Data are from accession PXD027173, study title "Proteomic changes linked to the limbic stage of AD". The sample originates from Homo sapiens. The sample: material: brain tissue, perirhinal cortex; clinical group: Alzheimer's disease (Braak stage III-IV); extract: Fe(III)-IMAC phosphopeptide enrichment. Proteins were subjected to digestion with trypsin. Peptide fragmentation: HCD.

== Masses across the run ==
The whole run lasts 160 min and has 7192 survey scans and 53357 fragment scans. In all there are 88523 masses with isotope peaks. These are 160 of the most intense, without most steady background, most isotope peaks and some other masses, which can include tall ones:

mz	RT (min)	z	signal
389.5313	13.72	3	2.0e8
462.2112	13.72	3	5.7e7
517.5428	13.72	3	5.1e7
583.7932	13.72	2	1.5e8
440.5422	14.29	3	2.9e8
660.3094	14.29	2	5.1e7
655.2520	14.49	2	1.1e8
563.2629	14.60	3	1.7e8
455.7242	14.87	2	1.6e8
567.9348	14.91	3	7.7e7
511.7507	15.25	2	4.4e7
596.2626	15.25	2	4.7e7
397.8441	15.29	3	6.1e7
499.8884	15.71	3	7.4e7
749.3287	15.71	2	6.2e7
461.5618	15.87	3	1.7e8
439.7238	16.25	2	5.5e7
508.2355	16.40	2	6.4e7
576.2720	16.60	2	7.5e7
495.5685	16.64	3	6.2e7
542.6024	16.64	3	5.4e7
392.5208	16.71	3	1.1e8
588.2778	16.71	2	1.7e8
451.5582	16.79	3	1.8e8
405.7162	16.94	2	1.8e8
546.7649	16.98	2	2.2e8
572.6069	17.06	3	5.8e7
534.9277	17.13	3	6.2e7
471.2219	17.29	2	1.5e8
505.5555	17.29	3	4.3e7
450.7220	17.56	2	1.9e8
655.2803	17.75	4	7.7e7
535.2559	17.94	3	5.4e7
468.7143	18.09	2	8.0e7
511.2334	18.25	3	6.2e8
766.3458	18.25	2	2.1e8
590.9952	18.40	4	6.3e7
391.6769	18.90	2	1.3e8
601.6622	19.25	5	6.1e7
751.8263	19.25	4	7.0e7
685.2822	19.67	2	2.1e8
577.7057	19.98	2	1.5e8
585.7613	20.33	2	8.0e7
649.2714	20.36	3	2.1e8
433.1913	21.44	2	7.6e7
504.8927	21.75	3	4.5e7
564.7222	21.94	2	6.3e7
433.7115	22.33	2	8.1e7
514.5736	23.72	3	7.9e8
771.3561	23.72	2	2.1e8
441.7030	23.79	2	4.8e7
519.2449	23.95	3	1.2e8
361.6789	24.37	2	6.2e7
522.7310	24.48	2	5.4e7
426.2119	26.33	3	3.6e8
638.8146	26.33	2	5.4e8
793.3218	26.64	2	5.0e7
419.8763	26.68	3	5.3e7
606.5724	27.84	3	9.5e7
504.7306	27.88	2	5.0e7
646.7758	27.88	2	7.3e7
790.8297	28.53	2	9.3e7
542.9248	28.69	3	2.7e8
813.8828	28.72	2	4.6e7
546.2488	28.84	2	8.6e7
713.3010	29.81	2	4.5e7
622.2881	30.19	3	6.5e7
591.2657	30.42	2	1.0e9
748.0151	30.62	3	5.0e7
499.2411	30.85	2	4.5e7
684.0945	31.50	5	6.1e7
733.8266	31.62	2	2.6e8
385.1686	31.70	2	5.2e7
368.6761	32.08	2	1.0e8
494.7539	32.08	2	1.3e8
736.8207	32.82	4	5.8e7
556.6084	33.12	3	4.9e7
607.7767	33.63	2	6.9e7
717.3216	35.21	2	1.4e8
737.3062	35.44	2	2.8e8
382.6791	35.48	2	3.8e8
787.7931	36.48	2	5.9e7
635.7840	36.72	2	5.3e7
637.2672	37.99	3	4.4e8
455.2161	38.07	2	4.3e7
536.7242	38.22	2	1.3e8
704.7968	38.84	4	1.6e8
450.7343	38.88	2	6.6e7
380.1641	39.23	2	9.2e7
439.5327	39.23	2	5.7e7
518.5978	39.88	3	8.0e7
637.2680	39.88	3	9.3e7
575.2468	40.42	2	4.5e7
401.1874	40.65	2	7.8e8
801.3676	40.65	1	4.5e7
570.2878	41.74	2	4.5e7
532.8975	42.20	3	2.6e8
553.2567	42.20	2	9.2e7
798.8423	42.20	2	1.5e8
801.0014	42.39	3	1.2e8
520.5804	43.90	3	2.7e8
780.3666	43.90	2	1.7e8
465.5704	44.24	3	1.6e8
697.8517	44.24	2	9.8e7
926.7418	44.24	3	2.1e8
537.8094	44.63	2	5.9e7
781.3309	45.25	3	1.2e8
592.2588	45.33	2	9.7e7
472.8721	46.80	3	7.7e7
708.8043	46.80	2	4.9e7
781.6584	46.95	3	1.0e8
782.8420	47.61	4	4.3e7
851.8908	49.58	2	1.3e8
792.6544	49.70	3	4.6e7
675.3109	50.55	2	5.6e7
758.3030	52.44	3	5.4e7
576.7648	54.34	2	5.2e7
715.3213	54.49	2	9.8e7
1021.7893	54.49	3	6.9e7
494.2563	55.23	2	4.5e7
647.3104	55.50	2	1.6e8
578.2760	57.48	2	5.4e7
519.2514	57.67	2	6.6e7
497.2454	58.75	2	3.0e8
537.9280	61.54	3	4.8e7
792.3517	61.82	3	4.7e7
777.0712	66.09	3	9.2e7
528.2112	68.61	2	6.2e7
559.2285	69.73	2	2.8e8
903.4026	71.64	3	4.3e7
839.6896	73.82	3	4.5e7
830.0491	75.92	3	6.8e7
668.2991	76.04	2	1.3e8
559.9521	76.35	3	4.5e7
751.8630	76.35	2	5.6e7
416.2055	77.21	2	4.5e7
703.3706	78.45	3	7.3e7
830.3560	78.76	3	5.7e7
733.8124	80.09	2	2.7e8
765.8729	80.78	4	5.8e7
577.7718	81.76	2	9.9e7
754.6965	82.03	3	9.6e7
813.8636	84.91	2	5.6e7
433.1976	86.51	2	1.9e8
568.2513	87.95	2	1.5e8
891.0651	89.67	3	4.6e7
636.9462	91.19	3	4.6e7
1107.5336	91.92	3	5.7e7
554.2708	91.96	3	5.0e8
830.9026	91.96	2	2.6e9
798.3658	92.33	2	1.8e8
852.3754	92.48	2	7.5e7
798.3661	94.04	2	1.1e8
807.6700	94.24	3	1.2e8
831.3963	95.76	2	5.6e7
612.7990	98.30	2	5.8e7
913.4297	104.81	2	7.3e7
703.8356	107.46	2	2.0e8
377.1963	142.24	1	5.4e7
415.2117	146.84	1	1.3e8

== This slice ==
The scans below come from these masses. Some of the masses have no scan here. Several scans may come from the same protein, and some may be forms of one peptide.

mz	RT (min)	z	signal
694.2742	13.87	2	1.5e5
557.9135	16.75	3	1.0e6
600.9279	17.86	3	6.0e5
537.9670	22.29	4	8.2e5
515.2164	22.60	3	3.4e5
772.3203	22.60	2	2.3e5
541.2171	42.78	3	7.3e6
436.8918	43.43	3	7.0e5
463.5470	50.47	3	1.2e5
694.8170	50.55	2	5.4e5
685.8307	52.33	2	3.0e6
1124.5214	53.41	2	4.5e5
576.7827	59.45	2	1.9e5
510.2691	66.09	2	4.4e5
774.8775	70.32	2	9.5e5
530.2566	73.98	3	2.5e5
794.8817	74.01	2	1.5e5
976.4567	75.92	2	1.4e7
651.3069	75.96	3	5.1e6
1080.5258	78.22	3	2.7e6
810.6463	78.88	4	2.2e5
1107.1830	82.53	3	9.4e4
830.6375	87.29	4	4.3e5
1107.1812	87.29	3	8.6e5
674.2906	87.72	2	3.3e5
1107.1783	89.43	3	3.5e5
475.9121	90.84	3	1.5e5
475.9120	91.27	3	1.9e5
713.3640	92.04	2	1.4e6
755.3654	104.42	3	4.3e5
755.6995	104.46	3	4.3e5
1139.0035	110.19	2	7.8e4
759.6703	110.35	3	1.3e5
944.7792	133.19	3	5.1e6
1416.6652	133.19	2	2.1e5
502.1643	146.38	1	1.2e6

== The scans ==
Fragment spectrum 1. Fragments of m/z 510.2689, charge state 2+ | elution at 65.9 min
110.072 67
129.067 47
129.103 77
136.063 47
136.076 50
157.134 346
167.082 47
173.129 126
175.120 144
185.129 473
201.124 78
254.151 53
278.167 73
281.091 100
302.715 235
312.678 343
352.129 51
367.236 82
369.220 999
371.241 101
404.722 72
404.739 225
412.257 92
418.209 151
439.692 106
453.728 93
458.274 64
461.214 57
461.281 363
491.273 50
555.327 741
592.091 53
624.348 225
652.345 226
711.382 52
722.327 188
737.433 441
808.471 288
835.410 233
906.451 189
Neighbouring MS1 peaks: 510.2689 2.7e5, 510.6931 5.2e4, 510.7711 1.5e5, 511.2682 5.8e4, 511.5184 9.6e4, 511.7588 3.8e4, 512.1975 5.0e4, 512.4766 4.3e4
Proposed peptide: IALS(ph)PSPVR
ID confidence: very strong, 99%
Protein: SH3-containing GRB2-like protein 3-interacting protein 1 (SGIP1, Q9BQI5)
Marked peaks:
a2: 157.134
y1: 175.120
b2: 185.129
y5++: 278.167
int. LS(ph): 281.091
y6-H3PO4++: 312.678
int. ALS(ph): 352.129
b4-H3PO4: 367.236
y7-H3PO4++: 369.220
y3: 371.241
y8-H3PO4++: 404.739
y7++: 418.209
y8++: 453.728
y4: 458.274
prec-H3PO4++: 461.281
y5: 555.327
y6-H3PO4: 624.348
y6: 722.327
y7-H3PO4: 737.433
y8-H3PO4: 808.471
y7: 835.410
y8: 906.451

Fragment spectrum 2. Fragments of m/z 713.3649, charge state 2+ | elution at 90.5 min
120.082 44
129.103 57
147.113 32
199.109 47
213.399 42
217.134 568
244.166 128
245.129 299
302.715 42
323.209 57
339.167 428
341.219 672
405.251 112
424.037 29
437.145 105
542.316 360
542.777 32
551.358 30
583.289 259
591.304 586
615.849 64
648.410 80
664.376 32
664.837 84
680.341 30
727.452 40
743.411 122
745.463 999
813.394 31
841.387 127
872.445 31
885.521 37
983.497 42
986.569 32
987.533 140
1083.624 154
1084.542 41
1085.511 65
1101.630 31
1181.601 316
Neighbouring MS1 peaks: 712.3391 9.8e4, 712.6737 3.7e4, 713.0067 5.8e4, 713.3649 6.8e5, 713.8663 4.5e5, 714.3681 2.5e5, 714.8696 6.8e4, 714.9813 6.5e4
Proposed peptide: PFPTGT(ph)PPPLPPK
ID confidence: very strong, 98%
Protein: SH3-containing GRB2-like protein 3-interacting protein 1 (SGIP1, Q9BQI5)
Marked peaks:
F immonium: 120.082
y1-H2O: 129.103
y1: 147.113
int. PT: 199.109
a2: 217.134
y2: 244.166
b2: 245.129
y3-H2O: 323.209
y3: 341.219
int. PPPL: 405.251
int. PTGT(ph): 437.145
y11-H3PO4++: 542.316
y10++: 542.777
y5: 551.358
b6-H3PO4: 583.289
y11++: 591.304
y12-H3PO4++: 615.849
y6: 648.410
prec-H3PO4++: 664.376
y12++: 664.837
b7-H3PO4: 680.341
y7: 745.463
y9-H3PO4: 885.521
y9: 983.497
y10-H3PO4: 986.569
b10-H3PO4: 987.533
y11-H3PO4: 1083.624
y10: 1084.542
b10: 1085.511
y11: 1181.601

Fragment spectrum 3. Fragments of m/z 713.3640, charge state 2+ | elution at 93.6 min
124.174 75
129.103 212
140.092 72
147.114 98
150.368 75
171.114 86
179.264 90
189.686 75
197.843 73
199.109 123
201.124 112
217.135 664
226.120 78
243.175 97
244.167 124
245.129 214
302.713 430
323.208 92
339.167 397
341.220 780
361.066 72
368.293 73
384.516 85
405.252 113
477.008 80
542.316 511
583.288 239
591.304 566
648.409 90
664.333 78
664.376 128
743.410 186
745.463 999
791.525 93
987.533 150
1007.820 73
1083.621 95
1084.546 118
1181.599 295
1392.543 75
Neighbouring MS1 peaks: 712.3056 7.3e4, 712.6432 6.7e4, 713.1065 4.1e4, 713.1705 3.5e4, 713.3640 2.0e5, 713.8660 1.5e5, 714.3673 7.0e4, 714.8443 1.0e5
Same precursor as scan 2, but 3 min later. The peaks in common include scan 2's y1, y2, y3, y6, y7, y10, y11 and y11++.
Proposed peptide: PFPTGT(ph)PPPLPPK
ID confidence: moderate, 80%
Alternatives: PFPT(ph)GTPPPLPPK - very weak, 20%
Too few site-determining ions to place the modification firmly.
Protein: SH3-containing GRB2-like protein 3-interacting protein 1 (SGIP1, Q9BQI5)
Marked peaks, assuming the first:
y1-H2O: 129.103
y1: 147.114
int. PT-CO: 171.114
int. PT: 199.109
a2: 217.135
y2: 244.167
b2: 245.129
y3-H2O: 323.208
y3: 341.220
int. PPPL: 405.252
y11-H3PO4++: 542.316
b6-H3PO4: 583.288
y11++: 591.304
y6: 648.409
prec-H3PO4++: 664.376
y7: 745.463
b10-H3PO4: 987.533
y11-H3PO4: 1083.621
y10: 1084.546
y11: 1181.599

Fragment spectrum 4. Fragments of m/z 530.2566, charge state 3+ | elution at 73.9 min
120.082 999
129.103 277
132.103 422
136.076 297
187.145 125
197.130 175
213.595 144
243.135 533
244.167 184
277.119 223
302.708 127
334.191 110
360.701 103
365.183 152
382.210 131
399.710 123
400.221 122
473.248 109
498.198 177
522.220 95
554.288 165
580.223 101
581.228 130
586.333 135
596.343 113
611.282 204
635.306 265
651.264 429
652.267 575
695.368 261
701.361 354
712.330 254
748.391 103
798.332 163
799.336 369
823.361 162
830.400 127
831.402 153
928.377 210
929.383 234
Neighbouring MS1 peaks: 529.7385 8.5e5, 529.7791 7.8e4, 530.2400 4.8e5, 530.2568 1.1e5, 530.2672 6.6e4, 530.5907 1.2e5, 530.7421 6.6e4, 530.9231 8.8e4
Proposed peptide: IKDDYLETISS(ph)PK
ID confidence: strong, 85%
Alternatives: IKDDYLETIS(ph)SPK - very weak, 10%
Too few site-determining ions to place the modification firmly.
Protein: SH3-containing GRB2-like protein 3-interacting protein 1 (SGIP1, Q9BQI5)
Marked peaks, assuming the first:
y1-H2O: 129.103
Y immonium: 136.076
y2: 244.167
y4-H3PO4: 400.221
y4: 498.198
y5: 611.282
b5: 635.306
y6: 712.330
b6: 748.391
y7-H2O: 823.361

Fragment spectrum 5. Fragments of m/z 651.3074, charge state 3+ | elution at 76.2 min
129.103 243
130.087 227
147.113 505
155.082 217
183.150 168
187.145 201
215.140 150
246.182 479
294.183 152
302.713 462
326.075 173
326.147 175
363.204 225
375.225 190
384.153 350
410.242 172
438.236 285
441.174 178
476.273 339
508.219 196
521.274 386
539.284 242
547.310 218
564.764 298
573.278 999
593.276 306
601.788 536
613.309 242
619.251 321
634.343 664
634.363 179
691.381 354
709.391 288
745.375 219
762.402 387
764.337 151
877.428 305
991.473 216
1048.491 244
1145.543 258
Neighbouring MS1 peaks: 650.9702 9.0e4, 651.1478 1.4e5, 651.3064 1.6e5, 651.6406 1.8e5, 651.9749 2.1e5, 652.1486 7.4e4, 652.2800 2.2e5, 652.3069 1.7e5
Proposed peptide: TGS(ph)PLTIGPGNDQSATEVK
ID confidence: strong, 90%
Alternatives: T(ph)GSPLTIGPGNDQSATEVK - very weak, 10%
Too few site-determining ions to place the modification firmly.
Protein: SH3-containing GRB2-like protein 3-interacting protein 1 (SGIP1, Q9BQI5)
Marked peaks, assuming the first:
y1-H2O: 129.103
y1-NH3: 130.087
y1: 147.113
int. GP: 155.082
int. LT-CO: 187.145
int. LT: 215.140
y2: 246.182
b3: 326.075
int. GPGN: 326.147
y3: 375.225
int. PGND: 384.153
b5-H3PO4: 438.236
y4: 476.273
b6-H3PO4: 539.284
y5: 547.310
y11-NH3++: 564.764
y11++: 573.278
y12-NH3++: 593.276
y12++: 601.788
b6-H2O: 619.251
y6: 634.343
b8-H3PO4: 709.391
y7-NH3: 745.375
y7: 762.402
y8: 877.428
y9: 991.473
y10: 1048.491
y11: 1145.543

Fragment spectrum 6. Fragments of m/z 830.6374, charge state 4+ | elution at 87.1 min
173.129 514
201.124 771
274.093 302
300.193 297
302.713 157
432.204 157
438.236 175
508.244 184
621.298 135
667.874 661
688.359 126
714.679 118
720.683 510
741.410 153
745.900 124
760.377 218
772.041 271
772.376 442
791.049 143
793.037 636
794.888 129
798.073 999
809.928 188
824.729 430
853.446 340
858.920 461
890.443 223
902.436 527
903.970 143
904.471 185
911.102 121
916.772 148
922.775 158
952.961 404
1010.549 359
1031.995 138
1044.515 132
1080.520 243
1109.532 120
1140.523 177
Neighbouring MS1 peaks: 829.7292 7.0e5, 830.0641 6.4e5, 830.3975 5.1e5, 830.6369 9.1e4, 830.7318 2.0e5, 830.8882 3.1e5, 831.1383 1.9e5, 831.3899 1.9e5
Proposed peptide: TVVSS(ph)PGPGSGPGPGTTSGASS(ph)PARPATPLVPC(cam)R
ID confidence: weak, 50%
Alternatives: TVVSS(ph)PGPGSGPGPGTTSGAS(ph)SPARPATPLVPC(cam)R - very weak, 10%; TVVSSPGPGS(ph)GPGPGTTSGASS(ph)PARPATPLVPC(cam)R - very weak, 10%; TVVS(ph)SPGPGSGPGPGTTSGASS(ph)PARPATPLVPC(cam)R - very weak, 10%; other - very weak, 20%
Too few site-determining ions to place the modification firmly.
Protein: SH3-containing GRB2-like protein 3-interacting protein 1 (SGIP1, Q9BQI5)
Marked peaks, assuming the first:
a2: 173.129
b2: 201.124
b3: 300.193
y3: 432.204
y12++: 667.874
y21+++: 720.683
y6: 741.410
y14-H3PO4++: 745.900
y23+++: 772.041
y23+++ isotope: 772.376
y24+++: 791.049
y14++: 794.888
y16-H3PO4++: 809.928
y17-H3PO4++: 853.446
y16++: 858.920
y17++: 902.436
y18-H3PO4++: 903.970
y18-H3PO4++ isotope: 904.471
y29+++: 922.775
y18++: 952.961
y9: 1010.549
y20++: 1031.995
y21++: 1080.520

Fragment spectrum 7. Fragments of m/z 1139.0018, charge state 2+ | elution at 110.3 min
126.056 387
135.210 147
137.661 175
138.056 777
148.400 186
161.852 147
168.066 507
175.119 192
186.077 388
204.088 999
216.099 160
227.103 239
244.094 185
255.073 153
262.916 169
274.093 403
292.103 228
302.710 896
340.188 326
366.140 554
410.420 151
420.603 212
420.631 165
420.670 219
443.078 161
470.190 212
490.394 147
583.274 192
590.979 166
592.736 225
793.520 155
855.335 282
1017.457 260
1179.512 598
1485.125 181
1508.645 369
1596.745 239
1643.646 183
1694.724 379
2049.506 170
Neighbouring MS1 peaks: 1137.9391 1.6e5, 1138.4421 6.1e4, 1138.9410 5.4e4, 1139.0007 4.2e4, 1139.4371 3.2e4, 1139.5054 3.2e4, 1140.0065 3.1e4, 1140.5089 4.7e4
Proposed peptide: DQPEIWGSGQPINPSMES(ph)PK
ID confidence: strong, 85%
Alternatives: DQPEIWGSGQPINPS(ph)MESPK - very weak, 5%
Too few site-determining ions to place the modification firmly.
Protein: SH3-containing GRB2-like protein 3-interacting protein 1 (SGIP1, Q9BQI5)
Marked peaks, assuming the first:
a2: 216.099
b2: 244.094
int. PEI: 340.188
b4: 470.190
b5: 583.274
y7: 855.335
y18++: 1017.457
y10: 1179.512
y14: 1508.645
y15-H3PO4: 1596.745
y15: 1694.724

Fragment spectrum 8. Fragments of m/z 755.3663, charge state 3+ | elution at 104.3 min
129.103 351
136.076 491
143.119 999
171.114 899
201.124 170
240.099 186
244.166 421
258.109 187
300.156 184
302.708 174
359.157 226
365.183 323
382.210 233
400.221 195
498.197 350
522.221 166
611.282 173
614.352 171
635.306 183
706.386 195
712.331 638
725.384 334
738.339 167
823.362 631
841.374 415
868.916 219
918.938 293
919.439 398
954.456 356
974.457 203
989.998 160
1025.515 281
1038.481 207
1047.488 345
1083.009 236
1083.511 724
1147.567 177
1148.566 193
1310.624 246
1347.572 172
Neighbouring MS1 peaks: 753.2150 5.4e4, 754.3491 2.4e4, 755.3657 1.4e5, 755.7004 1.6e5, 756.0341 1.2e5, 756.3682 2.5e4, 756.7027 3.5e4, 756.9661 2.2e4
Compared with scan 4, this peptide measures about 675.33 Da heavier. Shared peaks include that scan's y2, y4, y5 and y6. Shifted by that mass: scan 4's b5 to 1310.624 (b11 here).
Proposed peptide: VAEQTFIKDDYLETISS(ph)PK
ID confidence: strong, 85%
Alternatives: VAEQTFIKDDYLETIS(ph)SPK - very weak, 10%
Too few site-determining ions to place the modification firmly.
Protein: SH3-containing GRB2-like protein 3-interacting protein 1 (SGIP1, Q9BQI5)
Marked peaks, assuming the first:
y1-H2O: 129.103
Y immonium: 136.076
a2: 143.119
b2: 171.114
int. IS: 201.124
int. EQ-H2O: 240.099
y2: 244.166
int. EQ: 258.109
b3: 300.156
int. EQT: 359.157
y4-H3PO4: 400.221
y4: 498.197
int. KDDY: 522.221
y5: 611.282
y6-H3PO4: 614.352
y6: 712.331
y12++: 738.339
y7-H2O: 823.362
y7: 841.374
y15++: 918.938
y15++ isotope: 919.439
y8: 954.456
y16-NH3++: 974.457
y17-H2O++: 1038.481
y17++: 1047.488
y18++: 1083.009
b10: 1147.567
b10 isotope: 1148.566
b11: 1310.624
y11: 1347.572

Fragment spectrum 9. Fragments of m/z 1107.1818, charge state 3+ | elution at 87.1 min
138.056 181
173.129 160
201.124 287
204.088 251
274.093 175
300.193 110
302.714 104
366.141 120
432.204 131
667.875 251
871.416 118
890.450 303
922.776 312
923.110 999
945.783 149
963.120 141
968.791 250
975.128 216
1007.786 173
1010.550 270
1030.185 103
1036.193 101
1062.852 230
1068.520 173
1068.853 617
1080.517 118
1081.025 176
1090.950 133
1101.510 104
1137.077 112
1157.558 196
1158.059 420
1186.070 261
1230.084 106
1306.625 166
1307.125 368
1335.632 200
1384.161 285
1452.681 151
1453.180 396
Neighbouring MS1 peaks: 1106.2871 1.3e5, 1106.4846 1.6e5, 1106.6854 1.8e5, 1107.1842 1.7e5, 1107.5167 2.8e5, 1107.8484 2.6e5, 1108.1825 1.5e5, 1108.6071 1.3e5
Proposed peptide: TVVSS(ph)PGPGSGPGPGTTSGASS(ph)PARPATPLVPC(cam)R
ID confidence: weak, 40%
Alternatives: TVVSS(ph)PGPGSGPGPGTTS(ph)GASSPARPATPLVPC(cam)R - very weak, 10%; TVVSS(ph)PGPGSGPGPGTTSGAS(ph)SPARPATPLVPC(cam)R - very weak, 10%; TVVS(ph)SPGPGSGPGPGTTSGASS(ph)PARPATPLVPC(cam)R - very weak, 10%; other - very weak, 30%
Too few site-determining ions to place the modification firmly.
Protein: SH3-containing GRB2-like protein 3-interacting protein 1 (SGIP1, Q9BQI5), if the peptide is right
Marked peaks, assuming the first:
a2: 173.129
b2: 201.124
b3: 300.193
y3: 432.204
y12++: 667.875
y9: 1010.550
y21++: 1080.517
y21++ isotope: 1081.025
prec-NH3+++: 1101.510
y24-H3PO4++: 1137.077
y23++: 1157.558
y23++ isotope: 1158.059
y24++: 1186.070
y27++: 1306.625
y27++ isotope: 1307.125

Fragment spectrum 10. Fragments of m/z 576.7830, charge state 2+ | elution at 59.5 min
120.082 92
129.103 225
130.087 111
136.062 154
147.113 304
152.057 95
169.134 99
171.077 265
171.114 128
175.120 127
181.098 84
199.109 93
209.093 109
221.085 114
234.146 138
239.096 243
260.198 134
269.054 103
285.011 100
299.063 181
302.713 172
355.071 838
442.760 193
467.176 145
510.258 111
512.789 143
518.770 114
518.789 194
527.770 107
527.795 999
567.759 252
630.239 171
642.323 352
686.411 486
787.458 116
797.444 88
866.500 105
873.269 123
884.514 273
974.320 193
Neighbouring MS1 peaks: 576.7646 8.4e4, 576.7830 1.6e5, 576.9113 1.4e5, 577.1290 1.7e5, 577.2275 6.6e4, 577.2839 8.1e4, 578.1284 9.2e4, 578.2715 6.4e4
Proposed peptide: S(ph)TPTPELISK
ID confidence: weak, 60%
Alternatives: ST(ph)PTPELISK - weak, 40%
Too few site-determining ions to place the modification firmly.
Protein: SH3-containing GRB2-like protein 3-interacting protein 1 (SGIP1, Q9BQI5)
Marked peaks, assuming the first:
y1-H2O: 129.103
y1-NH3: 130.087
y1: 147.113
b2-H3PO4: 171.077
y2: 234.146
b2: 269.054
y8++: 442.760
prec-H3PO4++: 527.795
y6: 686.411
y7: 787.458
y8-H2O: 866.500
y8: 884.514

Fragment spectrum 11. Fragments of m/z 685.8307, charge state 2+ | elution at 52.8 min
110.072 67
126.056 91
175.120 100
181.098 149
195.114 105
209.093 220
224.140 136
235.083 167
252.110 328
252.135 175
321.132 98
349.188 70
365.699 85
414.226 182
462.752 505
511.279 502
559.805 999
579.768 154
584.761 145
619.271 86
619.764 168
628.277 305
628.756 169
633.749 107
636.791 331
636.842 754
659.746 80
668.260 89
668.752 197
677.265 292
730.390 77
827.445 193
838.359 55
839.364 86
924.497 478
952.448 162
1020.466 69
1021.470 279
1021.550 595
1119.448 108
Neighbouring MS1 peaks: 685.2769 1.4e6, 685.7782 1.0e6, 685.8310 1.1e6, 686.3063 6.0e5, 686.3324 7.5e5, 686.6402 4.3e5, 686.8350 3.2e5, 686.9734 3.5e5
Proposed peptide: AT(ph)PPPPPPPTYR
ID confidence: very strong, 99%
Protein: SH3-containing GRB2-like protein 3-interacting protein 1 (SGIP1, Q9BQI5)
Marked peaks:
y1: 175.120
int. PP: 195.114
b3-H3PO4: 252.135
b4-H3PO4: 349.188
y6++: 365.699
y7++: 414.226
y8++: 462.752
y9++: 511.279
y10++: 559.805
prec-H3PO4++: 636.842
y6: 730.390
y7: 827.445
y8: 924.497
y9: 1021.550

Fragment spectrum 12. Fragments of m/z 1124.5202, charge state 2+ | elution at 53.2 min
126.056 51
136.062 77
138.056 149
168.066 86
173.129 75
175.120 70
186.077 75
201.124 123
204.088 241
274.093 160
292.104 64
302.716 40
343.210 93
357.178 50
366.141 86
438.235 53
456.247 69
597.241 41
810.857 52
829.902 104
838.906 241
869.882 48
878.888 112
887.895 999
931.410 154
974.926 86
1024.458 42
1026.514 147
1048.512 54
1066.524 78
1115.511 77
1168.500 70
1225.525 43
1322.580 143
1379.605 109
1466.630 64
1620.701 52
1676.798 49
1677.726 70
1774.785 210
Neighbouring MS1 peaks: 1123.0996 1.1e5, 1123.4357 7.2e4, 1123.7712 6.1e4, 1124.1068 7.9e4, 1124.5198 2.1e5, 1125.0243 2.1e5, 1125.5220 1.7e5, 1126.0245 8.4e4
Proposed peptide: TVVSSPGPGSGPGPGTTSGASS(ph)PAR
ID confidence: moderate, 80%
Alternatives: TVVSSPGPGSGPGPGTTSGAS(ph)SPAR - very weak, 15%
Too few site-determining ions to place the modification firmly.
Protein: SH3-containing GRB2-like protein 3-interacting protein 1 (SGIP1, Q9BQI5)
Marked peaks, assuming the first:
a2: 173.129
y1: 175.120
b2: 201.124
y3: 343.210
int. PGTT: 357.178
b5-H2O: 456.247
y5: 597.241
y18++: 810.857
y20-H3PO4++: 838.906
y20-H2O++: 878.888
y20++: 887.895
y21++: 931.410
y22++: 974.926
y23++: 1024.458
prec-H2O++: 1115.511
y12: 1168.500
y13: 1225.525
y14: 1322.580
y15: 1379.605
y16: 1466.630
y18: 1620.701
y20-H3PO4: 1676.798
y19: 1677.726
y20: 1774.785

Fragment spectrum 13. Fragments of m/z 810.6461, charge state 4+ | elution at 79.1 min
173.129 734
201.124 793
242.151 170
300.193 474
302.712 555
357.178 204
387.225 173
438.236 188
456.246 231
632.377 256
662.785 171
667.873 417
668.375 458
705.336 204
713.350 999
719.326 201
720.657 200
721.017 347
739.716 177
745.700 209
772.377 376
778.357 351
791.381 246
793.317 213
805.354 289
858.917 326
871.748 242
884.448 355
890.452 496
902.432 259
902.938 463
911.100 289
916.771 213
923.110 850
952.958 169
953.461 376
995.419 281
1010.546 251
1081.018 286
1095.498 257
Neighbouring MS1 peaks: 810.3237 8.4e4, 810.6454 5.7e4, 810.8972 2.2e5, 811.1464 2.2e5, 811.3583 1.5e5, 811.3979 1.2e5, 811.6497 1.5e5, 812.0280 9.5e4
Proposed peptide: TVVSSPGPGSGPGPGTTSGASS(ph)PARPATPLVPC(cam)R
ID confidence: weak, 40%
Alternatives: TVVSSPGPGSGPGPGTTSGAS(ph)SPARPATPLVPC(cam)R - very weak, 15%; other - weak, 45%
Too few site-determining ions to place the modification firmly.
Protein: SH3-containing GRB2-like protein 3-interacting protein 1 (SGIP1, Q9BQI5), if the peptide is right
Marked peaks, assuming the first:
a2: 173.129
b2: 201.124
b3: 300.193
int. PGTT: 357.178
b4: 387.225
b5-H2O: 456.246
y12++: 667.873
y12++ isotope: 668.375
y16++: 858.917
y17++: 902.432
y17++ isotope: 902.938
y18++: 952.958
y18++ isotope: 953.461
y9: 1010.546

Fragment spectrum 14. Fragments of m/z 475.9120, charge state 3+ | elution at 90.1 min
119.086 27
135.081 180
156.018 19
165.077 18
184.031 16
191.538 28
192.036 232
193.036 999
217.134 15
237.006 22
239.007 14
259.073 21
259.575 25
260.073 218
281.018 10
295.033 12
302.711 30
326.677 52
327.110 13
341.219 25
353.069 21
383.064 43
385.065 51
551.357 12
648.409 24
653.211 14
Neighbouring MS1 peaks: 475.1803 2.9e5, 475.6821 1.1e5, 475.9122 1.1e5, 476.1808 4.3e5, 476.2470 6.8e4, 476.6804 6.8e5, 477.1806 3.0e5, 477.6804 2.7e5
Proposed peptide: PFPTGT(ph)PPPLPPK
ID confidence: very weak, 35%
Alternatives: other - moderate, 65%
Protein: SH3-containing GRB2-like protein 3-interacting protein 1 (SGIP1, Q9BQI5), if the peptide is right
Marked peaks:
a2: 217.134
y3: 341.219
y5: 551.357
y6: 648.409

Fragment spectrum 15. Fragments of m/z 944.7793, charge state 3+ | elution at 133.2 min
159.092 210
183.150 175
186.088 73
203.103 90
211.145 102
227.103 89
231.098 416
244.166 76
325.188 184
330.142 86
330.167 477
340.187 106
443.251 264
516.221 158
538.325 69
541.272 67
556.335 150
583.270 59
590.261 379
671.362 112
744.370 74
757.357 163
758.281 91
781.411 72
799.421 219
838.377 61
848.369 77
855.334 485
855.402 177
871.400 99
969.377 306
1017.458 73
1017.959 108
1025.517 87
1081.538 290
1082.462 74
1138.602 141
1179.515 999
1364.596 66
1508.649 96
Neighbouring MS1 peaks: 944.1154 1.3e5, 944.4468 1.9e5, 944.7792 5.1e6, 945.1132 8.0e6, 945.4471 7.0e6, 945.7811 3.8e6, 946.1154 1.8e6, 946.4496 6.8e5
Compared with scan 7, the neutral mass is about 555.33 Da heavier. Recurring here: scan 7's y7, y10, y14 and y18++. Moved by the same mass: that scan's b2 to 799.421 (b7 here), b4 to 1025.517 (b9 here), b5 to 1138.602 (b10 here).
Proposed peptide: TEVLLDQPEIWGSGQPINPS(ph)MESPK
ID confidence: strong, 85%
Alternatives: TEVLLDQPEIWGSGQPINPSMES(ph)PK - very weak, 15%
Too few site-determining ions to place the modification firmly.
Protein: SH3-containing GRB2-like protein 3-interacting protein 1 (SGIP1, Q9BQI5)
Marked peaks, assuming the first:
W immonium: 159.092
int. PI-CO: 183.150
int. GQ: 186.088
a2: 203.103
int. PI: 211.145
int. PE: 227.103
b2: 231.098
y2: 244.166
int. PIN: 325.188
int. GSGQ: 330.142
b3: 330.167
int. PEI: 340.187
b4: 443.251
b5-H2O: 538.325
y10-H3PO4++: 541.272
b5: 556.335
y10++: 590.261
b6: 671.362
y7-H3PO4: 757.357
y6: 758.281
b7-H2O: 781.411
b7: 799.421
y7: 855.334
y8-H3PO4: 871.400
y8: 969.377
y18++: 1017.458
y18++ isotope: 1017.959
b9: 1025.517
y10-H3PO4: 1081.538
y9: 1082.462
b10: 1138.602
y10: 1179.515
y12: 1364.596
y14: 1508.649

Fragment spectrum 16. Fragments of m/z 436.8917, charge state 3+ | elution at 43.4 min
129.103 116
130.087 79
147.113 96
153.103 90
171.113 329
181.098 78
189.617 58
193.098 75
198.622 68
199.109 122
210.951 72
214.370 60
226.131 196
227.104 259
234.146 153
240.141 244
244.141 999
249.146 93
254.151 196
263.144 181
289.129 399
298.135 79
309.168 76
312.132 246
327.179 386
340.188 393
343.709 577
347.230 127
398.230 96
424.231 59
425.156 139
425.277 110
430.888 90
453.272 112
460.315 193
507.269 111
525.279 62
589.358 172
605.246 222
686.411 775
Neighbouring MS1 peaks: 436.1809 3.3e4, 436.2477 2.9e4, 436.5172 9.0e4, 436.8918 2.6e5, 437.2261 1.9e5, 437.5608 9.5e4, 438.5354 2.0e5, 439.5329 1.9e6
Proposed peptide: RST(ph)PTPELISK
ID confidence: moderate, 70%
Alternatives: RS(ph)TPTPELISK - very weak, 25%
Too few site-determining ions to place the modification firmly.
Protein: SH3-containing GRB2-like protein 3-interacting protein 1 (SGIP1, Q9BQI5)
Marked peaks, assuming the first:
y1-H2O: 129.103
y1-NH3: 130.087
y1: 147.113
int. PT-CO: 171.113
int. PT-H2O: 181.098
int. PT: 199.109
b2-H2O: 226.131
int. PE: 227.104
y2: 234.146
b2: 244.141
b5-H3PO4++: 263.144
b5++: 312.132
b3-H3PO4: 327.179
int. PEL: 340.188
y6++: 343.709
y3: 347.230
b4-H3PO4: 424.231
b3: 425.156
prec-H2O+++: 430.888
int. PELI: 453.272
y4: 460.315
b5-H3PO4: 525.279
y5: 589.358
b5-H2O: 605.246
y6: 686.411

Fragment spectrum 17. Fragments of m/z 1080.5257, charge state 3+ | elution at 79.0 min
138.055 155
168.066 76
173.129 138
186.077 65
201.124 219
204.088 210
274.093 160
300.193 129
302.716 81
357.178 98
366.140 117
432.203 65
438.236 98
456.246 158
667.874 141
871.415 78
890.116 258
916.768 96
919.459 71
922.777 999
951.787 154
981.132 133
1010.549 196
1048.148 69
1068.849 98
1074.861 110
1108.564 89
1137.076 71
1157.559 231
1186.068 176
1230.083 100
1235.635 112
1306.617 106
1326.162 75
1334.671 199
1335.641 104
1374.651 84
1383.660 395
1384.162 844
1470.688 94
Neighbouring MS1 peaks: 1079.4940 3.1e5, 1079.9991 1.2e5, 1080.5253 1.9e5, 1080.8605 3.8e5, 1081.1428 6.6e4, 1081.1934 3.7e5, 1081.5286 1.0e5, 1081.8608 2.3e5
Proposed peptide: TVVSSPGPGSGPGPGTTSGASS(ph)PARPATPLVPC(cam)R
ID confidence: weak, 55%
Alternatives: TVVSSPGPGSGPGPGTTSGAS(ph)SPARPATPLVPC(cam)R - very weak, 10%; TVVSSPGPGSGPGPGTTS(ph)GASSPARPATPLVPC(cam)R - very weak, 10%; TVVSSPGPGSGPGPGTT(ph)SGASSPARPATPLVPC(cam)R - very weak, 5%; other - very weak, 20%
Too few site-determining ions to place the modification firmly.
Protein: SH3-containing GRB2-like protein 3-interacting protein 1 (SGIP1, Q9BQI5)
Marked peaks, assuming the first:
a2: 173.129
b2: 201.124
b3: 300.193
int. PGTT: 357.178
y3: 432.203
b5-H2O: 456.246
y12++: 667.874
y9: 1010.549
y23-H3PO4++: 1108.564
y24-H3PO4++: 1137.076
y23++: 1157.559
y24++: 1186.068
y27++: 1306.617
y29-H3PO4++: 1334.671
y29-H2O++: 1374.651
y29++: 1383.660
y29++ isotope: 1384.162
y31++: 1470.688

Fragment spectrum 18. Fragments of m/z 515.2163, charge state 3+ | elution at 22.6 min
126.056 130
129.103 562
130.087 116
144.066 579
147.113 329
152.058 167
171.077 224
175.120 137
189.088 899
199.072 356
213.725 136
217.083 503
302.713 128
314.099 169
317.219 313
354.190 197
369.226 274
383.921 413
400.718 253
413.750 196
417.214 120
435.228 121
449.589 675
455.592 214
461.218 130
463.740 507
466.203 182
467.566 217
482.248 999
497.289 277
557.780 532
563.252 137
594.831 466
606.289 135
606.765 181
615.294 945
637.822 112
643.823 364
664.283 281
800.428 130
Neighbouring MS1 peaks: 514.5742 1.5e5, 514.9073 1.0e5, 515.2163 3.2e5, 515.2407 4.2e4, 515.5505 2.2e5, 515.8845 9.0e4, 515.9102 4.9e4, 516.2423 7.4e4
Proposed peptide: DTDSTGS(ph)PDRDGIK
ID confidence: very strong, 99%
Protein: a variant or close relative of SH3-containing GRB2-like protein 3-interacting protein 1 (SGIP1, Q9BQI5)
Marked peaks:
y1-H2O: 129.103
y1-NH3: 130.087
y1: 147.113
a2: 189.088
b2-H2O: 199.072
b2: 217.083
b3-H2O: 314.099
y3: 317.219
y7++: 400.718
y8-H3PO4++: 435.228
y9-H3PO4++: 463.740
y11-H3PO4++: 557.780
y10++: 563.252
y11++: 606.765
y12-H3PO4++: 615.294
y12++: 664.283
y7: 800.428

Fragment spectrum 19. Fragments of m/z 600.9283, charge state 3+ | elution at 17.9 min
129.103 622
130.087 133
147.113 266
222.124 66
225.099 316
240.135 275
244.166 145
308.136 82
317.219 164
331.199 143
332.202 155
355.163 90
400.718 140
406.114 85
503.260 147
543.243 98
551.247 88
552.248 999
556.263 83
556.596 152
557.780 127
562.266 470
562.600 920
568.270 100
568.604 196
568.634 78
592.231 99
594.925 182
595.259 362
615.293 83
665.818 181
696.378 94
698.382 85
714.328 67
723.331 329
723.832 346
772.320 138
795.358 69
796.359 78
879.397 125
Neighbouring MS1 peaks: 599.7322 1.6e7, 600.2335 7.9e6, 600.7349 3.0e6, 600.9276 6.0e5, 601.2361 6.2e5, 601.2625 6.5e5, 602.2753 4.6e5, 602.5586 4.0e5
Proposed peptide: EKDTDSTGS(ph)PDRDGIK
ID confidence: weak, 45%
Alternatives: EKDTDS(ph)TGSPDRDGIK - very weak, 30%; EKDTDST(ph)GSPDRDGIK - very weak, 15%
Too few site-determining ions to place the modification firmly.
Protein: a variant or close relative of SH3-containing GRB2-like protein 3-interacting protein 1 (SGIP1, Q9BQI5)
Marked peaks, assuming the first:
y1-H2O: 129.103
y1-NH3: 130.087
y1: 147.113
b2-H2O: 240.135
y3: 317.219
b3-H2O: 355.163
y7++: 400.718
y11-H3PO4++: 557.780
prec-H3PO4+++: 568.270
prec-H3PO4+++ isotope: 568.604
prec-H2O+++: 594.925
prec-NH3+++: 595.259
y12-H3PO4++: 615.293
y13-H3PO4++: 665.818
y14-H3PO4++: 723.331
y14-H3PO4++ isotope: 723.832
y14++: 772.320

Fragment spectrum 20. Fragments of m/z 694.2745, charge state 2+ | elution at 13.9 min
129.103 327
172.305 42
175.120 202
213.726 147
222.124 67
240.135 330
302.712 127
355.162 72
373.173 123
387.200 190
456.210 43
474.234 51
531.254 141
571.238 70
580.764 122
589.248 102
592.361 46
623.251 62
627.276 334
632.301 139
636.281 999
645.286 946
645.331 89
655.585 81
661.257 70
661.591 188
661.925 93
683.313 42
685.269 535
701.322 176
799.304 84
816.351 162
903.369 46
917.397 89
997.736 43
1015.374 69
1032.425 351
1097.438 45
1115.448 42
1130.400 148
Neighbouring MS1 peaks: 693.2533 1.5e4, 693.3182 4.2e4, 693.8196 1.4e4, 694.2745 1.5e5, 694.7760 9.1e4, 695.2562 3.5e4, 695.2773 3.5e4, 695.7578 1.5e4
Proposed peptide: EKDTDS(ph)TGSPDR
ID confidence: very strong, 98%
Protein: SH3-containing GRB2-like protein 3-interacting protein 1 (SGIP1, Q9BQI5)
Marked peaks:
y1: 175.120
b2-H2O: 240.135
b3-H2O: 355.162
b3: 373.173
y3: 387.200
b4-H2O: 456.210
y4: 474.234
y5: 531.254
b5-H2O: 571.238
y11-H3PO4++: 580.764
b5: 589.248
y6: 632.301
prec-H3PO4++: 645.286
prec-H2O++: 685.269
y7-H3PO4: 701.322
y7: 799.304
b9-H3PO4: 903.369
y9-H3PO4: 917.397
y9: 1015.374
y10-H3PO4: 1032.425
b11-H3PO4: 1115.448
y10: 1130.400

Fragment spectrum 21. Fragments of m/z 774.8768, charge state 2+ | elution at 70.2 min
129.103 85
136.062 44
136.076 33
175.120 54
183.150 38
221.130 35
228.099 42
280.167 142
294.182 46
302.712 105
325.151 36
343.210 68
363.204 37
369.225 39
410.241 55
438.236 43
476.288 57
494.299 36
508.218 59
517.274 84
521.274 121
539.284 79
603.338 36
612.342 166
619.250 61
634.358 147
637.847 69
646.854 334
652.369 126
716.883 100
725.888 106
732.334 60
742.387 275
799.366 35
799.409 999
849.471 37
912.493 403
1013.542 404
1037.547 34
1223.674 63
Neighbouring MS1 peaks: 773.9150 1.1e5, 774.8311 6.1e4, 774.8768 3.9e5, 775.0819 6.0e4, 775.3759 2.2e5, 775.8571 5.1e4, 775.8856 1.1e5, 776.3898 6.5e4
Proposed peptide: TGS(ph)PLTIGPGASSPAR
ID confidence: very strong, 98%
Protein: a variant or close relative of SH3-containing GRB2-like protein 3-interacting protein 1 (SGIP1, Q9BQI5)
Marked peaks:
y1: 175.120
b3-H3PO4: 228.099
b4-H3PO4: 325.151
y3: 343.210
b5-H3PO4: 438.236
y5: 517.274
b6-H3PO4: 539.284
y13-H2O++: 603.338
y13++: 612.342
b6-H2O: 619.250
y14-H3PO4++: 646.854
b7-H3PO4: 652.369
prec-H3PO4++: 725.888
b7-H2O: 732.334
y8: 742.387
y9: 799.409
y10: 912.493
y11: 1013.542
y13: 1223.674

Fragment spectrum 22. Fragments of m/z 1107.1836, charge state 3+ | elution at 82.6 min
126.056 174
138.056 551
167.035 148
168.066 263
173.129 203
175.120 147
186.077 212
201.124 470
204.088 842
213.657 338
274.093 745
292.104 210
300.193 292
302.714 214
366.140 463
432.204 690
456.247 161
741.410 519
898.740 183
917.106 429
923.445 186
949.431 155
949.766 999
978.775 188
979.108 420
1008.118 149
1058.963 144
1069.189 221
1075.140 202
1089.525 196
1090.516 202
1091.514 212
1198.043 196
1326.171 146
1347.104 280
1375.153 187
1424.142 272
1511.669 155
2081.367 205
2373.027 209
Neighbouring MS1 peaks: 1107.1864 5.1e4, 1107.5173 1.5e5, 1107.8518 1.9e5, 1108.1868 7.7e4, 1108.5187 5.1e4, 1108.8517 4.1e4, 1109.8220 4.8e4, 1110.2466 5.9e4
Proposed peptide: TVVSS(ph)PGPGSGPGPGTTSGASSPARPAT(ph)PLVPC(cam)R
ID confidence: very weak, 25%
Alternatives: TVVSSPGPGSGPGPGTTSGASS(ph)PARPAT(ph)PLVPC(cam)R - very weak, 10%; TVVS(ph)SPGPGSGPGPGTTSGASSPARPAT(ph)PLVPC(cam)R - very weak, 5%; other - weak, 60%
Too few site-determining ions to place the modification firmly.
Protein: SH3-containing GRB2-like protein 3-interacting protein 1 (SGIP1, Q9BQI5), if the peptide is right
Marked peaks, assuming the first:
a2: 173.129
y1: 175.120
b2: 201.124
b3: 300.193
y3: 432.204
b5-H3PO4: 456.247
y6: 741.410
y9: 1090.516
y9 isotope: 1091.514
y29-NH3++: 1375.153

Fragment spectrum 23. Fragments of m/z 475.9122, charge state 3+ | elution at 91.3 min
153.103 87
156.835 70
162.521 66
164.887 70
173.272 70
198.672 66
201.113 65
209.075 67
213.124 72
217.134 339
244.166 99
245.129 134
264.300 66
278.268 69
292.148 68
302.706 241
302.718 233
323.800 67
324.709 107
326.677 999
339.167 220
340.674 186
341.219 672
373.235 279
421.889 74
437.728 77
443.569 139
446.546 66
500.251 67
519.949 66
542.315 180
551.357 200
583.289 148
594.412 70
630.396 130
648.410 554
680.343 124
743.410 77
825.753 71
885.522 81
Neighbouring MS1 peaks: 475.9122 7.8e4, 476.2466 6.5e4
The same neutral mass as scan 2, at another charge. The peaks in common include that scan's b2, y2, y3, y5 and y6.
Proposed peptide: PFPTGT(ph)PPPLPPK
ID confidence: strong, 95%
Protein: SH3-containing GRB2-like protein 3-interacting protein 1 (SGIP1, Q9BQI5)
Marked peaks:
a2: 217.134
y2: 244.166
b2: 245.129
y6++: 324.709
y3: 341.219
y7++: 373.235
b5: 500.251
y11-H3PO4++: 542.315
y5: 551.357
b6-H3PO4: 583.289
y6: 648.410
b7-H3PO4: 680.343
y9-H3PO4: 885.522

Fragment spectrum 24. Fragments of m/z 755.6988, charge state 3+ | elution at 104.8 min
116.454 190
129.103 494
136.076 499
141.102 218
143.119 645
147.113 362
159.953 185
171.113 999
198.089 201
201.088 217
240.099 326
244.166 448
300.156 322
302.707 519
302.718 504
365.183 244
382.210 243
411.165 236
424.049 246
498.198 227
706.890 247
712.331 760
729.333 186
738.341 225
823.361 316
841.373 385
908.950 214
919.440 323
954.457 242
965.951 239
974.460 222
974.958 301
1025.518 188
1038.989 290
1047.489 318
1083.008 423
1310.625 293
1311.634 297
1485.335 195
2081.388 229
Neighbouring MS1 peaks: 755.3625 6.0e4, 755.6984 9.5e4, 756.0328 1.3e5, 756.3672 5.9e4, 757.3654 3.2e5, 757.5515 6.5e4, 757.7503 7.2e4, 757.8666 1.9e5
Proposed peptide: VAEQTFIKDDYLETISS(ph)PK picked at isotope +1
ID confidence: strong, 90%
Alternatives: VAEQTFIKDDYLETIS(ph)SPK picked at isotope +1 - very weak, 5%
Too few site-determining ions to place the modification firmly.
Protein: SH3-containing GRB2-like protein 3-interacting protein 1 (SGIP1, Q9BQI5)
Marked peaks, assuming the first:
y1-H2O: 129.103
Y immonium: 136.076
a2: 143.119
y1: 147.113
b2: 171.113
int. AE: 201.088
y2: 244.166
b3: 300.156
y3: 411.165
y4: 498.198
y6: 712.331
y12-H2O++: 729.333
y12++: 738.341
y7-H2O: 823.361
y7: 841.373
y8: 954.457
y16-NH3++: 974.460
y16-NH3++ isotope: 974.958
y17++: 1047.489
y18++: 1083.008
b11: 1310.625
b11 isotope: 1311.634

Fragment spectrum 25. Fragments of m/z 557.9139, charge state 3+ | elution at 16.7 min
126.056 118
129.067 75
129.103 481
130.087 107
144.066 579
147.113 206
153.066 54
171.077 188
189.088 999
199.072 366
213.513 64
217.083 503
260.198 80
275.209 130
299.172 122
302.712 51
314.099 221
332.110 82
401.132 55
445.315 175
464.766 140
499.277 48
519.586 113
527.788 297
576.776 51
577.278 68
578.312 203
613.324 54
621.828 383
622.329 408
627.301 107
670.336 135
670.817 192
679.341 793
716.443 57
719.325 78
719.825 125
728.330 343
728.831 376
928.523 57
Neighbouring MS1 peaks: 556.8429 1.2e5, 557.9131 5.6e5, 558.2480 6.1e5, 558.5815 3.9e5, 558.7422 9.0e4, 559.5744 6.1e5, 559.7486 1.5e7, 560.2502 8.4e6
Relative to scan 18, the neutral mass is about 128.09 Da heavier. The peaks in common include that scan's b2 and y1. Shifted by that mass, divided by the ion's charge: scan 18's y3 to 445.315 (y4 here), y7 to 928.523 (y8 here), y7++ to 464.766 (y8++ here), y10++ to 627.301 (y11++ here), y11++ to 670.817 (y12++ here).
Proposed peptide: DTDSTGS(ph)PDRDGIKK
ID confidence: very strong, 99%
Protein: a variant or close relative of SH3-containing GRB2-like protein 3-interacting protein 1 (SGIP1, Q9BQI5)
Marked peaks:
y1-H2O: 129.103
y1-NH3: 130.087
y1: 147.113
a2: 189.088
b2-H2O: 199.072
b2: 217.083
y2: 275.209
b3-H2O: 314.099
b3: 332.110
b4-H2O: 401.132
y4: 445.315
y8++: 464.766
y9-H3PO4++: 499.277
y10-H3PO4++: 527.788
y10++: 576.776
y10++ isotope: 577.278
y11-H3PO4++: 578.312
y12-H3PO4++: 621.828
y12-H3PO4++ isotope: 622.329
y11++: 627.301
y12++: 670.817
y13-H3PO4++: 679.341
y6: 716.443
y13-H2O++: 719.325
y13-H2O++ isotope: 719.825
y13++: 728.330
y13++ isotope: 728.831
y8: 928.523

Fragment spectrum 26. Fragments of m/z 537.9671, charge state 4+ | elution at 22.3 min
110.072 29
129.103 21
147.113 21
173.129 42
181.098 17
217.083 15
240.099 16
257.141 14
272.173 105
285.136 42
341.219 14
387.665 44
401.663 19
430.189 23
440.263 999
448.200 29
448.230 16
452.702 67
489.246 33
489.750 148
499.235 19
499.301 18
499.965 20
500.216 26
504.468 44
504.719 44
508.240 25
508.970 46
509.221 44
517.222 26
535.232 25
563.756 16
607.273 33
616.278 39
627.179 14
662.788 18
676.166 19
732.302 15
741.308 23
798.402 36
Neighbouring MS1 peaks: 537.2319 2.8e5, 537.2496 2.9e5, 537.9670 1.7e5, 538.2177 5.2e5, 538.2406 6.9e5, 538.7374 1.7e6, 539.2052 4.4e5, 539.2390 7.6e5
Proposed peptide: HFYSSSES(ph)EEEEESHKK
ID confidence: very weak, 25%
Alternatives: HFYSSS(ph)ESEEEEESHKK - very weak, 20%; HFYSS(ph)SESEEEEESHKK - very weak, 20%; HFYSSSESEEEEES(ph)HKK - very weak, 15%; other - very weak, 20%
Too few site-determining ions to place the modification firmly.
Protein: SH3-containing GRB2-like protein 3-interacting protein 1 (SGIP1, Q9BQI5)
Marked peaks, assuming the first:
H immonium: 110.072
y1-H2O: 129.103
y1: 147.113
a2: 257.141
b2: 285.136
b3-H2O: 430.189
b3: 448.200
y8-H2O++: 499.235
y4: 499.301
y8++: 508.240
b4-H2O: 517.222
b4: 535.232
y9-H2O++: 563.756
y10-H3PO4++: 607.273

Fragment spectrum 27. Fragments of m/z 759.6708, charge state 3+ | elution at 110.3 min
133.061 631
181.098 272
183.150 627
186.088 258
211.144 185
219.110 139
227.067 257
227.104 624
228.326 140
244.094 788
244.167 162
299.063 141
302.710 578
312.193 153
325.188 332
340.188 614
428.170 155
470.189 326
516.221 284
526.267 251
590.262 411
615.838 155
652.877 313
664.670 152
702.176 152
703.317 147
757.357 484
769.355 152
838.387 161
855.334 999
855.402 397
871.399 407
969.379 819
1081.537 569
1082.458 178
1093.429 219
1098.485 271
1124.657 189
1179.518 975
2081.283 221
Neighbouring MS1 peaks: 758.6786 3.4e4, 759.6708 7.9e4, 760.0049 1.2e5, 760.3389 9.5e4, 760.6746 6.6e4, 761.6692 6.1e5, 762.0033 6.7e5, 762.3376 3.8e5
The same neutral mass as scan 7, at another charge and at about the same time. Recurring here: scan 7's b2, b4, y7 and y10.
Proposed peptide: DQPEIWGSGQPINPSMES(ph)PK
ID confidence: strong, 85%
Alternatives: other - very weak, 15%
Protein: SH3-containing GRB2-like protein 3-interacting protein 1 (SGIP1, Q9BQI5)
Marked peaks:
int. PI-CO: 183.150
int. GQ: 186.088
int. PI: 211.144
b2-NH3: 227.067
int. PE: 227.104
b2: 244.094
y2: 244.167
int. PIN: 325.188
int. PEI: 340.188
y7++: 428.170
b4: 470.189
int. PEIW: 526.267
y10++: 590.262
y7-H3PO4: 757.357
b6: 769.355
y7: 855.334
y8-H3PO4: 871.399
y8: 969.379
y10-H3PO4: 1081.537
y9: 1082.458
b10: 1098.485
y10: 1179.518

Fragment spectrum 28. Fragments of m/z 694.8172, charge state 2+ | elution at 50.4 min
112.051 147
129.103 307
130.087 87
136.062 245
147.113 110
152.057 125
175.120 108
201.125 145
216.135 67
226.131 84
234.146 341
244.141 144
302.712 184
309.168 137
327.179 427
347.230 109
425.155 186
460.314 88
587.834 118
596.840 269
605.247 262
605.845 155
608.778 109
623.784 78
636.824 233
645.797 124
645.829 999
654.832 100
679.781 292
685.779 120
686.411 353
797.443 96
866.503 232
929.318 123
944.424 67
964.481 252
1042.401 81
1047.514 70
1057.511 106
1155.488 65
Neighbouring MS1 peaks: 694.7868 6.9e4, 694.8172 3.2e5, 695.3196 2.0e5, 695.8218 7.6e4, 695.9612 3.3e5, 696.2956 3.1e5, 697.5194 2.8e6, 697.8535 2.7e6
Proposed peptide: RST(ph)PT(ph)PELISK
ID confidence: strong, 90%
Alternatives: RS(ph)TPT(ph)PELISK - very weak, 5%
Too few site-determining ions to place the modification firmly.
Protein: SH3-containing GRB2-like protein 3-interacting protein 1 (SGIP1, Q9BQI5)
Marked peaks, assuming the first:
y1-H2O: 129.103
y1-NH3: 130.087
y1: 147.113
int. IS: 201.125
y2-H2O: 216.135
b2-H2O: 226.131
y2: 234.146
b2: 244.141
b3-H3PO4: 327.179
y3: 347.230
b3: 425.155
y4: 460.314
b5-H3PO4: 605.247
prec-H3PO4++: 645.829
y6: 686.411
y8-H3PO4: 866.503
b7: 929.318
b8-H3PO4: 944.424
y8: 964.481
b8: 1042.401
y9-H3PO4: 1047.514
b9-H3PO4: 1057.511
b9: 1155.488

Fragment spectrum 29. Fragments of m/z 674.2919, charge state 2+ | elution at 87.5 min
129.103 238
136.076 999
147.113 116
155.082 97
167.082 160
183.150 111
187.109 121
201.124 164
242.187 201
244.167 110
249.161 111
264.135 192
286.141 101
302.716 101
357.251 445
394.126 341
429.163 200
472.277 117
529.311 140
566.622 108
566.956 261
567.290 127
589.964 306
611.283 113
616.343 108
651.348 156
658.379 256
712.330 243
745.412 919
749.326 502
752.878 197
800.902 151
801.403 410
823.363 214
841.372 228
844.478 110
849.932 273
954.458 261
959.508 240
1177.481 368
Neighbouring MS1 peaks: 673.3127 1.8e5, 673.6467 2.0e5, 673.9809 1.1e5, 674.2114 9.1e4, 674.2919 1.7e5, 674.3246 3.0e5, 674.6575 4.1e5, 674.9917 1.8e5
Against scan 4, the neutral mass is about 241.18 Da lighter. Shared peaks include scan 4's y2, y5 and y6. Moved by the same mass: scan 4's b5 to 394.126 (b3 here).
Proposed peptide: DDYLETISS(ph)PK
ID confidence: moderate, 80%
Alternatives: DDYLETIS(ph)SPK - very weak, 20%
Too few site-determining ions to place the modification firmly.
Protein: SH3-containing GRB2-like protein 3-interacting protein 1 (SGIP1, Q9BQI5)
Marked peaks, assuming the first:
y1-H2O: 129.103
Y immonium: 136.076
y1: 147.113
y2: 244.167
b3: 394.126
y5: 611.283
y6: 712.330
y7-H2O: 823.363
y7: 841.372
y8: 954.458

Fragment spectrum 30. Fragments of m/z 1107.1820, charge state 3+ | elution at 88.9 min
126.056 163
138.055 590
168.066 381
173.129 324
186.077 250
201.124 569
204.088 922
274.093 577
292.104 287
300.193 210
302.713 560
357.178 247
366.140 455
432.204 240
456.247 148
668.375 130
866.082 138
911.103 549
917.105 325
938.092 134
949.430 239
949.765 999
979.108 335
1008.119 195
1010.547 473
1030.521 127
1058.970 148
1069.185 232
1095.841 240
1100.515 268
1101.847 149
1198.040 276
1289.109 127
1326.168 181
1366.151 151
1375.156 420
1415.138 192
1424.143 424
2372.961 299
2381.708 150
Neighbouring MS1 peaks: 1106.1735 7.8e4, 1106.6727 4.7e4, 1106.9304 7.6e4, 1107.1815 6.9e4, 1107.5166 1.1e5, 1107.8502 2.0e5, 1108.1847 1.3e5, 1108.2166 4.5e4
Proposed peptide: not identified

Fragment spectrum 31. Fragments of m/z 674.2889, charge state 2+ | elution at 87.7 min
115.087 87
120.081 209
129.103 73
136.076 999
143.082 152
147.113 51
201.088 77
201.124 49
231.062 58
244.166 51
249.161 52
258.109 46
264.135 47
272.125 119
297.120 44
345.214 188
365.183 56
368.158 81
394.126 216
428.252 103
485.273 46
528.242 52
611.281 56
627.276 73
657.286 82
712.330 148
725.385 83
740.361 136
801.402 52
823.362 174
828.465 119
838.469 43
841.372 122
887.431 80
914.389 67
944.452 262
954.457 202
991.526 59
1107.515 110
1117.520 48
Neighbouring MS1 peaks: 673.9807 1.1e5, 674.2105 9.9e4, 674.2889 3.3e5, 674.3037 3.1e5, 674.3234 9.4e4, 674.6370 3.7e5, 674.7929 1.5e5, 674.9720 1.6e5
Against scan 4, this peptide measures about 241.18 Da lighter. The peaks in common include scan 4's y2, y5 and y6. Moved by the same mass: scan 4's b5 to 394.126 (b3 here).
Proposed peptide: DDYLETISS(ph)PK
ID confidence: moderate, 80%
Alternatives: DDYLETIS(ph)SPK - very weak, 20%
Too few site-determining ions to place the modification firmly.
Protein: SH3-containing GRB2-like protein 3-interacting protein 1 (SGIP1, Q9BQI5)
Marked peaks, assuming the first:
y1-H2O: 129.103
Y immonium: 136.076
y1: 147.113
int. IS: 201.124
b2: 231.062
y2: 244.166
b3: 394.126
y5: 611.281
y6: 712.330
y7-H2O: 823.362
y7: 841.372
y8: 954.457
y9: 1117.520

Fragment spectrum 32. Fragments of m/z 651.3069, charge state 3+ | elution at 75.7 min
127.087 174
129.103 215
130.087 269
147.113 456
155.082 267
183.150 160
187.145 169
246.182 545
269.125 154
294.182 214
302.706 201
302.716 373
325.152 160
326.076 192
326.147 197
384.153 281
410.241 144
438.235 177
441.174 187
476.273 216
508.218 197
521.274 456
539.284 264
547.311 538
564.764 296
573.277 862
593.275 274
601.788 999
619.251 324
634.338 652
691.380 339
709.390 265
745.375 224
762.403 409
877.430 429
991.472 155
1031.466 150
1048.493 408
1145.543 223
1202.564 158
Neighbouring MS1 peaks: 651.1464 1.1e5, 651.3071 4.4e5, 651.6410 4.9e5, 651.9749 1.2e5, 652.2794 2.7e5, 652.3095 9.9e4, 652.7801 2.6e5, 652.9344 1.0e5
The same precursor as scan 5. Shared peaks include that scan's y6, y7, y8, y9, y10, y11, y11++ and y12++.
Proposed peptide: TGS(ph)PLTIGPGNDQSATEVK
ID confidence: strong, 90%
Alternatives: T(ph)GSPLTIGPGNDQSATEVK - very weak, 5%
Too few site-determining ions to place the modification firmly.
Protein: SH3-containing GRB2-like protein 3-interacting protein 1 (SGIP1, Q9BQI5)
Marked peaks, assuming the first:
int. GP-CO: 127.087
y1-H2O: 129.103
y1-NH3: 130.087
y1: 147.113
int. GP: 155.082
y2: 246.182
int. PGN: 269.125
b4-H3PO4: 325.152
b3: 326.076
int. GPGN: 326.147
int. PGND: 384.153
b5-H3PO4: 438.235
y4: 476.273
b6-H3PO4: 539.284
y5: 547.311
y11-NH3++: 564.764
y11++: 573.277
y12-NH3++: 593.275
y12++: 601.788
b6-H2O: 619.251
y6: 634.338
b8-H3PO4: 709.390
y7-NH3: 745.375
y7: 762.403
y8: 877.430
y9: 991.472
y10-NH3: 1031.466
y10: 1048.493
y11: 1145.543
y12: 1202.564

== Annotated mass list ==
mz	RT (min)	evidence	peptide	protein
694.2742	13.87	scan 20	EKDTDS(ph)TGSPDR	SGIP1
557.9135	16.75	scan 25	DTDSTGS(ph)PDRDGIKK	a variant or close relative of SGIP1
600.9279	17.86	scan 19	EKDTDSTGS(ph)PDRDGIK (site uncertain)	a variant or close relative of SGIP1
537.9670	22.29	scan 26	HFYSSSES(ph)EEEEESHKK (site uncertain)	SGIP1
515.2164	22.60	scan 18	DTDSTGS(ph)PDRDGIK	a variant or close relative of SGIP1
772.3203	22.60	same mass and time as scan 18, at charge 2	DTDSTGS(ph)PDRDGIK	a variant or close relative of SGIP1
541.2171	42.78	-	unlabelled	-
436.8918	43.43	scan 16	RST(ph)PTPELISK (site uncertain)	SGIP1
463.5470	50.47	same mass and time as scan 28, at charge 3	RST(ph)PT(ph)PELISK (site uncertain)	SGIP1
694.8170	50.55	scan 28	RST(ph)PT(ph)PELISK (site uncertain)	SGIP1
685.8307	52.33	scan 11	AT(ph)PPPPPPPTYR	SGIP1
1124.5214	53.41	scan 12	TVVSSPGPGSGPGPGTTSGASS(ph)PAR (site uncertain)	SGIP1
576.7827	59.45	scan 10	S(ph)TPTPELISK (site uncertain)	SGIP1
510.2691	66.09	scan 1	IALS(ph)PSPVR	SGIP1
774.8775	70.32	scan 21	TGS(ph)PLTIGPGASSPAR	a variant or close relative of SGIP1
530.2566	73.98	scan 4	IKDDYLETISS(ph)PK (site uncertain)	SGIP1
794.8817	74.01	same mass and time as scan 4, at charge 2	IKDDYLETISS(ph)PK (site uncertain)	SGIP1
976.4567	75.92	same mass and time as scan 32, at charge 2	TGS(ph)PLTIGPGNDQSATEVK (site uncertain)	SGIP1
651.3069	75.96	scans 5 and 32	TGS(ph)PLTIGPGNDQSATEVK (site uncertain)	SGIP1
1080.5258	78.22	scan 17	TVVSSPGPGSGPGPGTTSGASS(ph)PARPATPLVPC(cam)R (site uncertain)	SGIP1
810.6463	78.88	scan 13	TVVSSPGPGSGPGPGTTSGASS(ph)PARPATPLVPC(cam)R (only a guess)	SGIP1, if the peptide is right
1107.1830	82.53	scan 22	TVVSS(ph)PGPGSGPGPGTTSGASSPARPAT(ph)PLVPC(cam)R (only a guess)	SGIP1, if the peptide is right
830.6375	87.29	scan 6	TVVSS(ph)PGPGSGPGPGTTSGASS(ph)PARPATPLVPC(cam)R (site uncertain)	SGIP1
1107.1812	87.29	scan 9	TVVSS(ph)PGPGSGPGPGTTSGASS(ph)PARPATPLVPC(cam)R (only a guess)	SGIP1, if the peptide is right
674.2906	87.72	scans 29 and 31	DDYLETISS(ph)PK (site uncertain)	SGIP1
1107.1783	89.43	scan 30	unlabelled	-
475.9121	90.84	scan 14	PFPTGT(ph)PPPLPPK (only a guess)	SGIP1, if the peptide is right
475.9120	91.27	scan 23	PFPTGT(ph)PPPLPPK	SGIP1
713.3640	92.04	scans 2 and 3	PFPTGT(ph)PPPLPPK	SGIP1
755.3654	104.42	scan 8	VAEQTFIKDDYLETISS(ph)PK (site uncertain)	SGIP1
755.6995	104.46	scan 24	VAEQTFIKDDYLETISS(ph)PK picked at isotope +1 (site uncertain)	SGIP1
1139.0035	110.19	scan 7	DQPEIWGSGQPINPSMES(ph)PK (site uncertain)	SGIP1
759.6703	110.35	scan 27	DQPEIWGSGQPINPSMES(ph)PK	SGIP1
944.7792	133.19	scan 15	TEVLLDQPEIWGSGQPINPS(ph)MESPK (site uncertain)	SGIP1
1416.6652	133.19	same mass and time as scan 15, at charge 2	TEVLLDQPEIWGSGQPINPS(ph)MESPK (site uncertain)	SGIP1
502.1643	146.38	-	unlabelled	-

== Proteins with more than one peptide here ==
- Scans 1, 2, 3, 4, 5, 6, 7, 8, 10, 11, 12, 15, 16, 17, 18, 19, 20, 21, 23, 24, 25, 26, 27, 28, 29, 31 and 32: 19 peptides of SH3-containing GRB2-like protein 3-interacting protein 1 (SGIP1, Q9BQI5) or of its close relatives. Scans 9, 13, 14 and 22 may belong here too.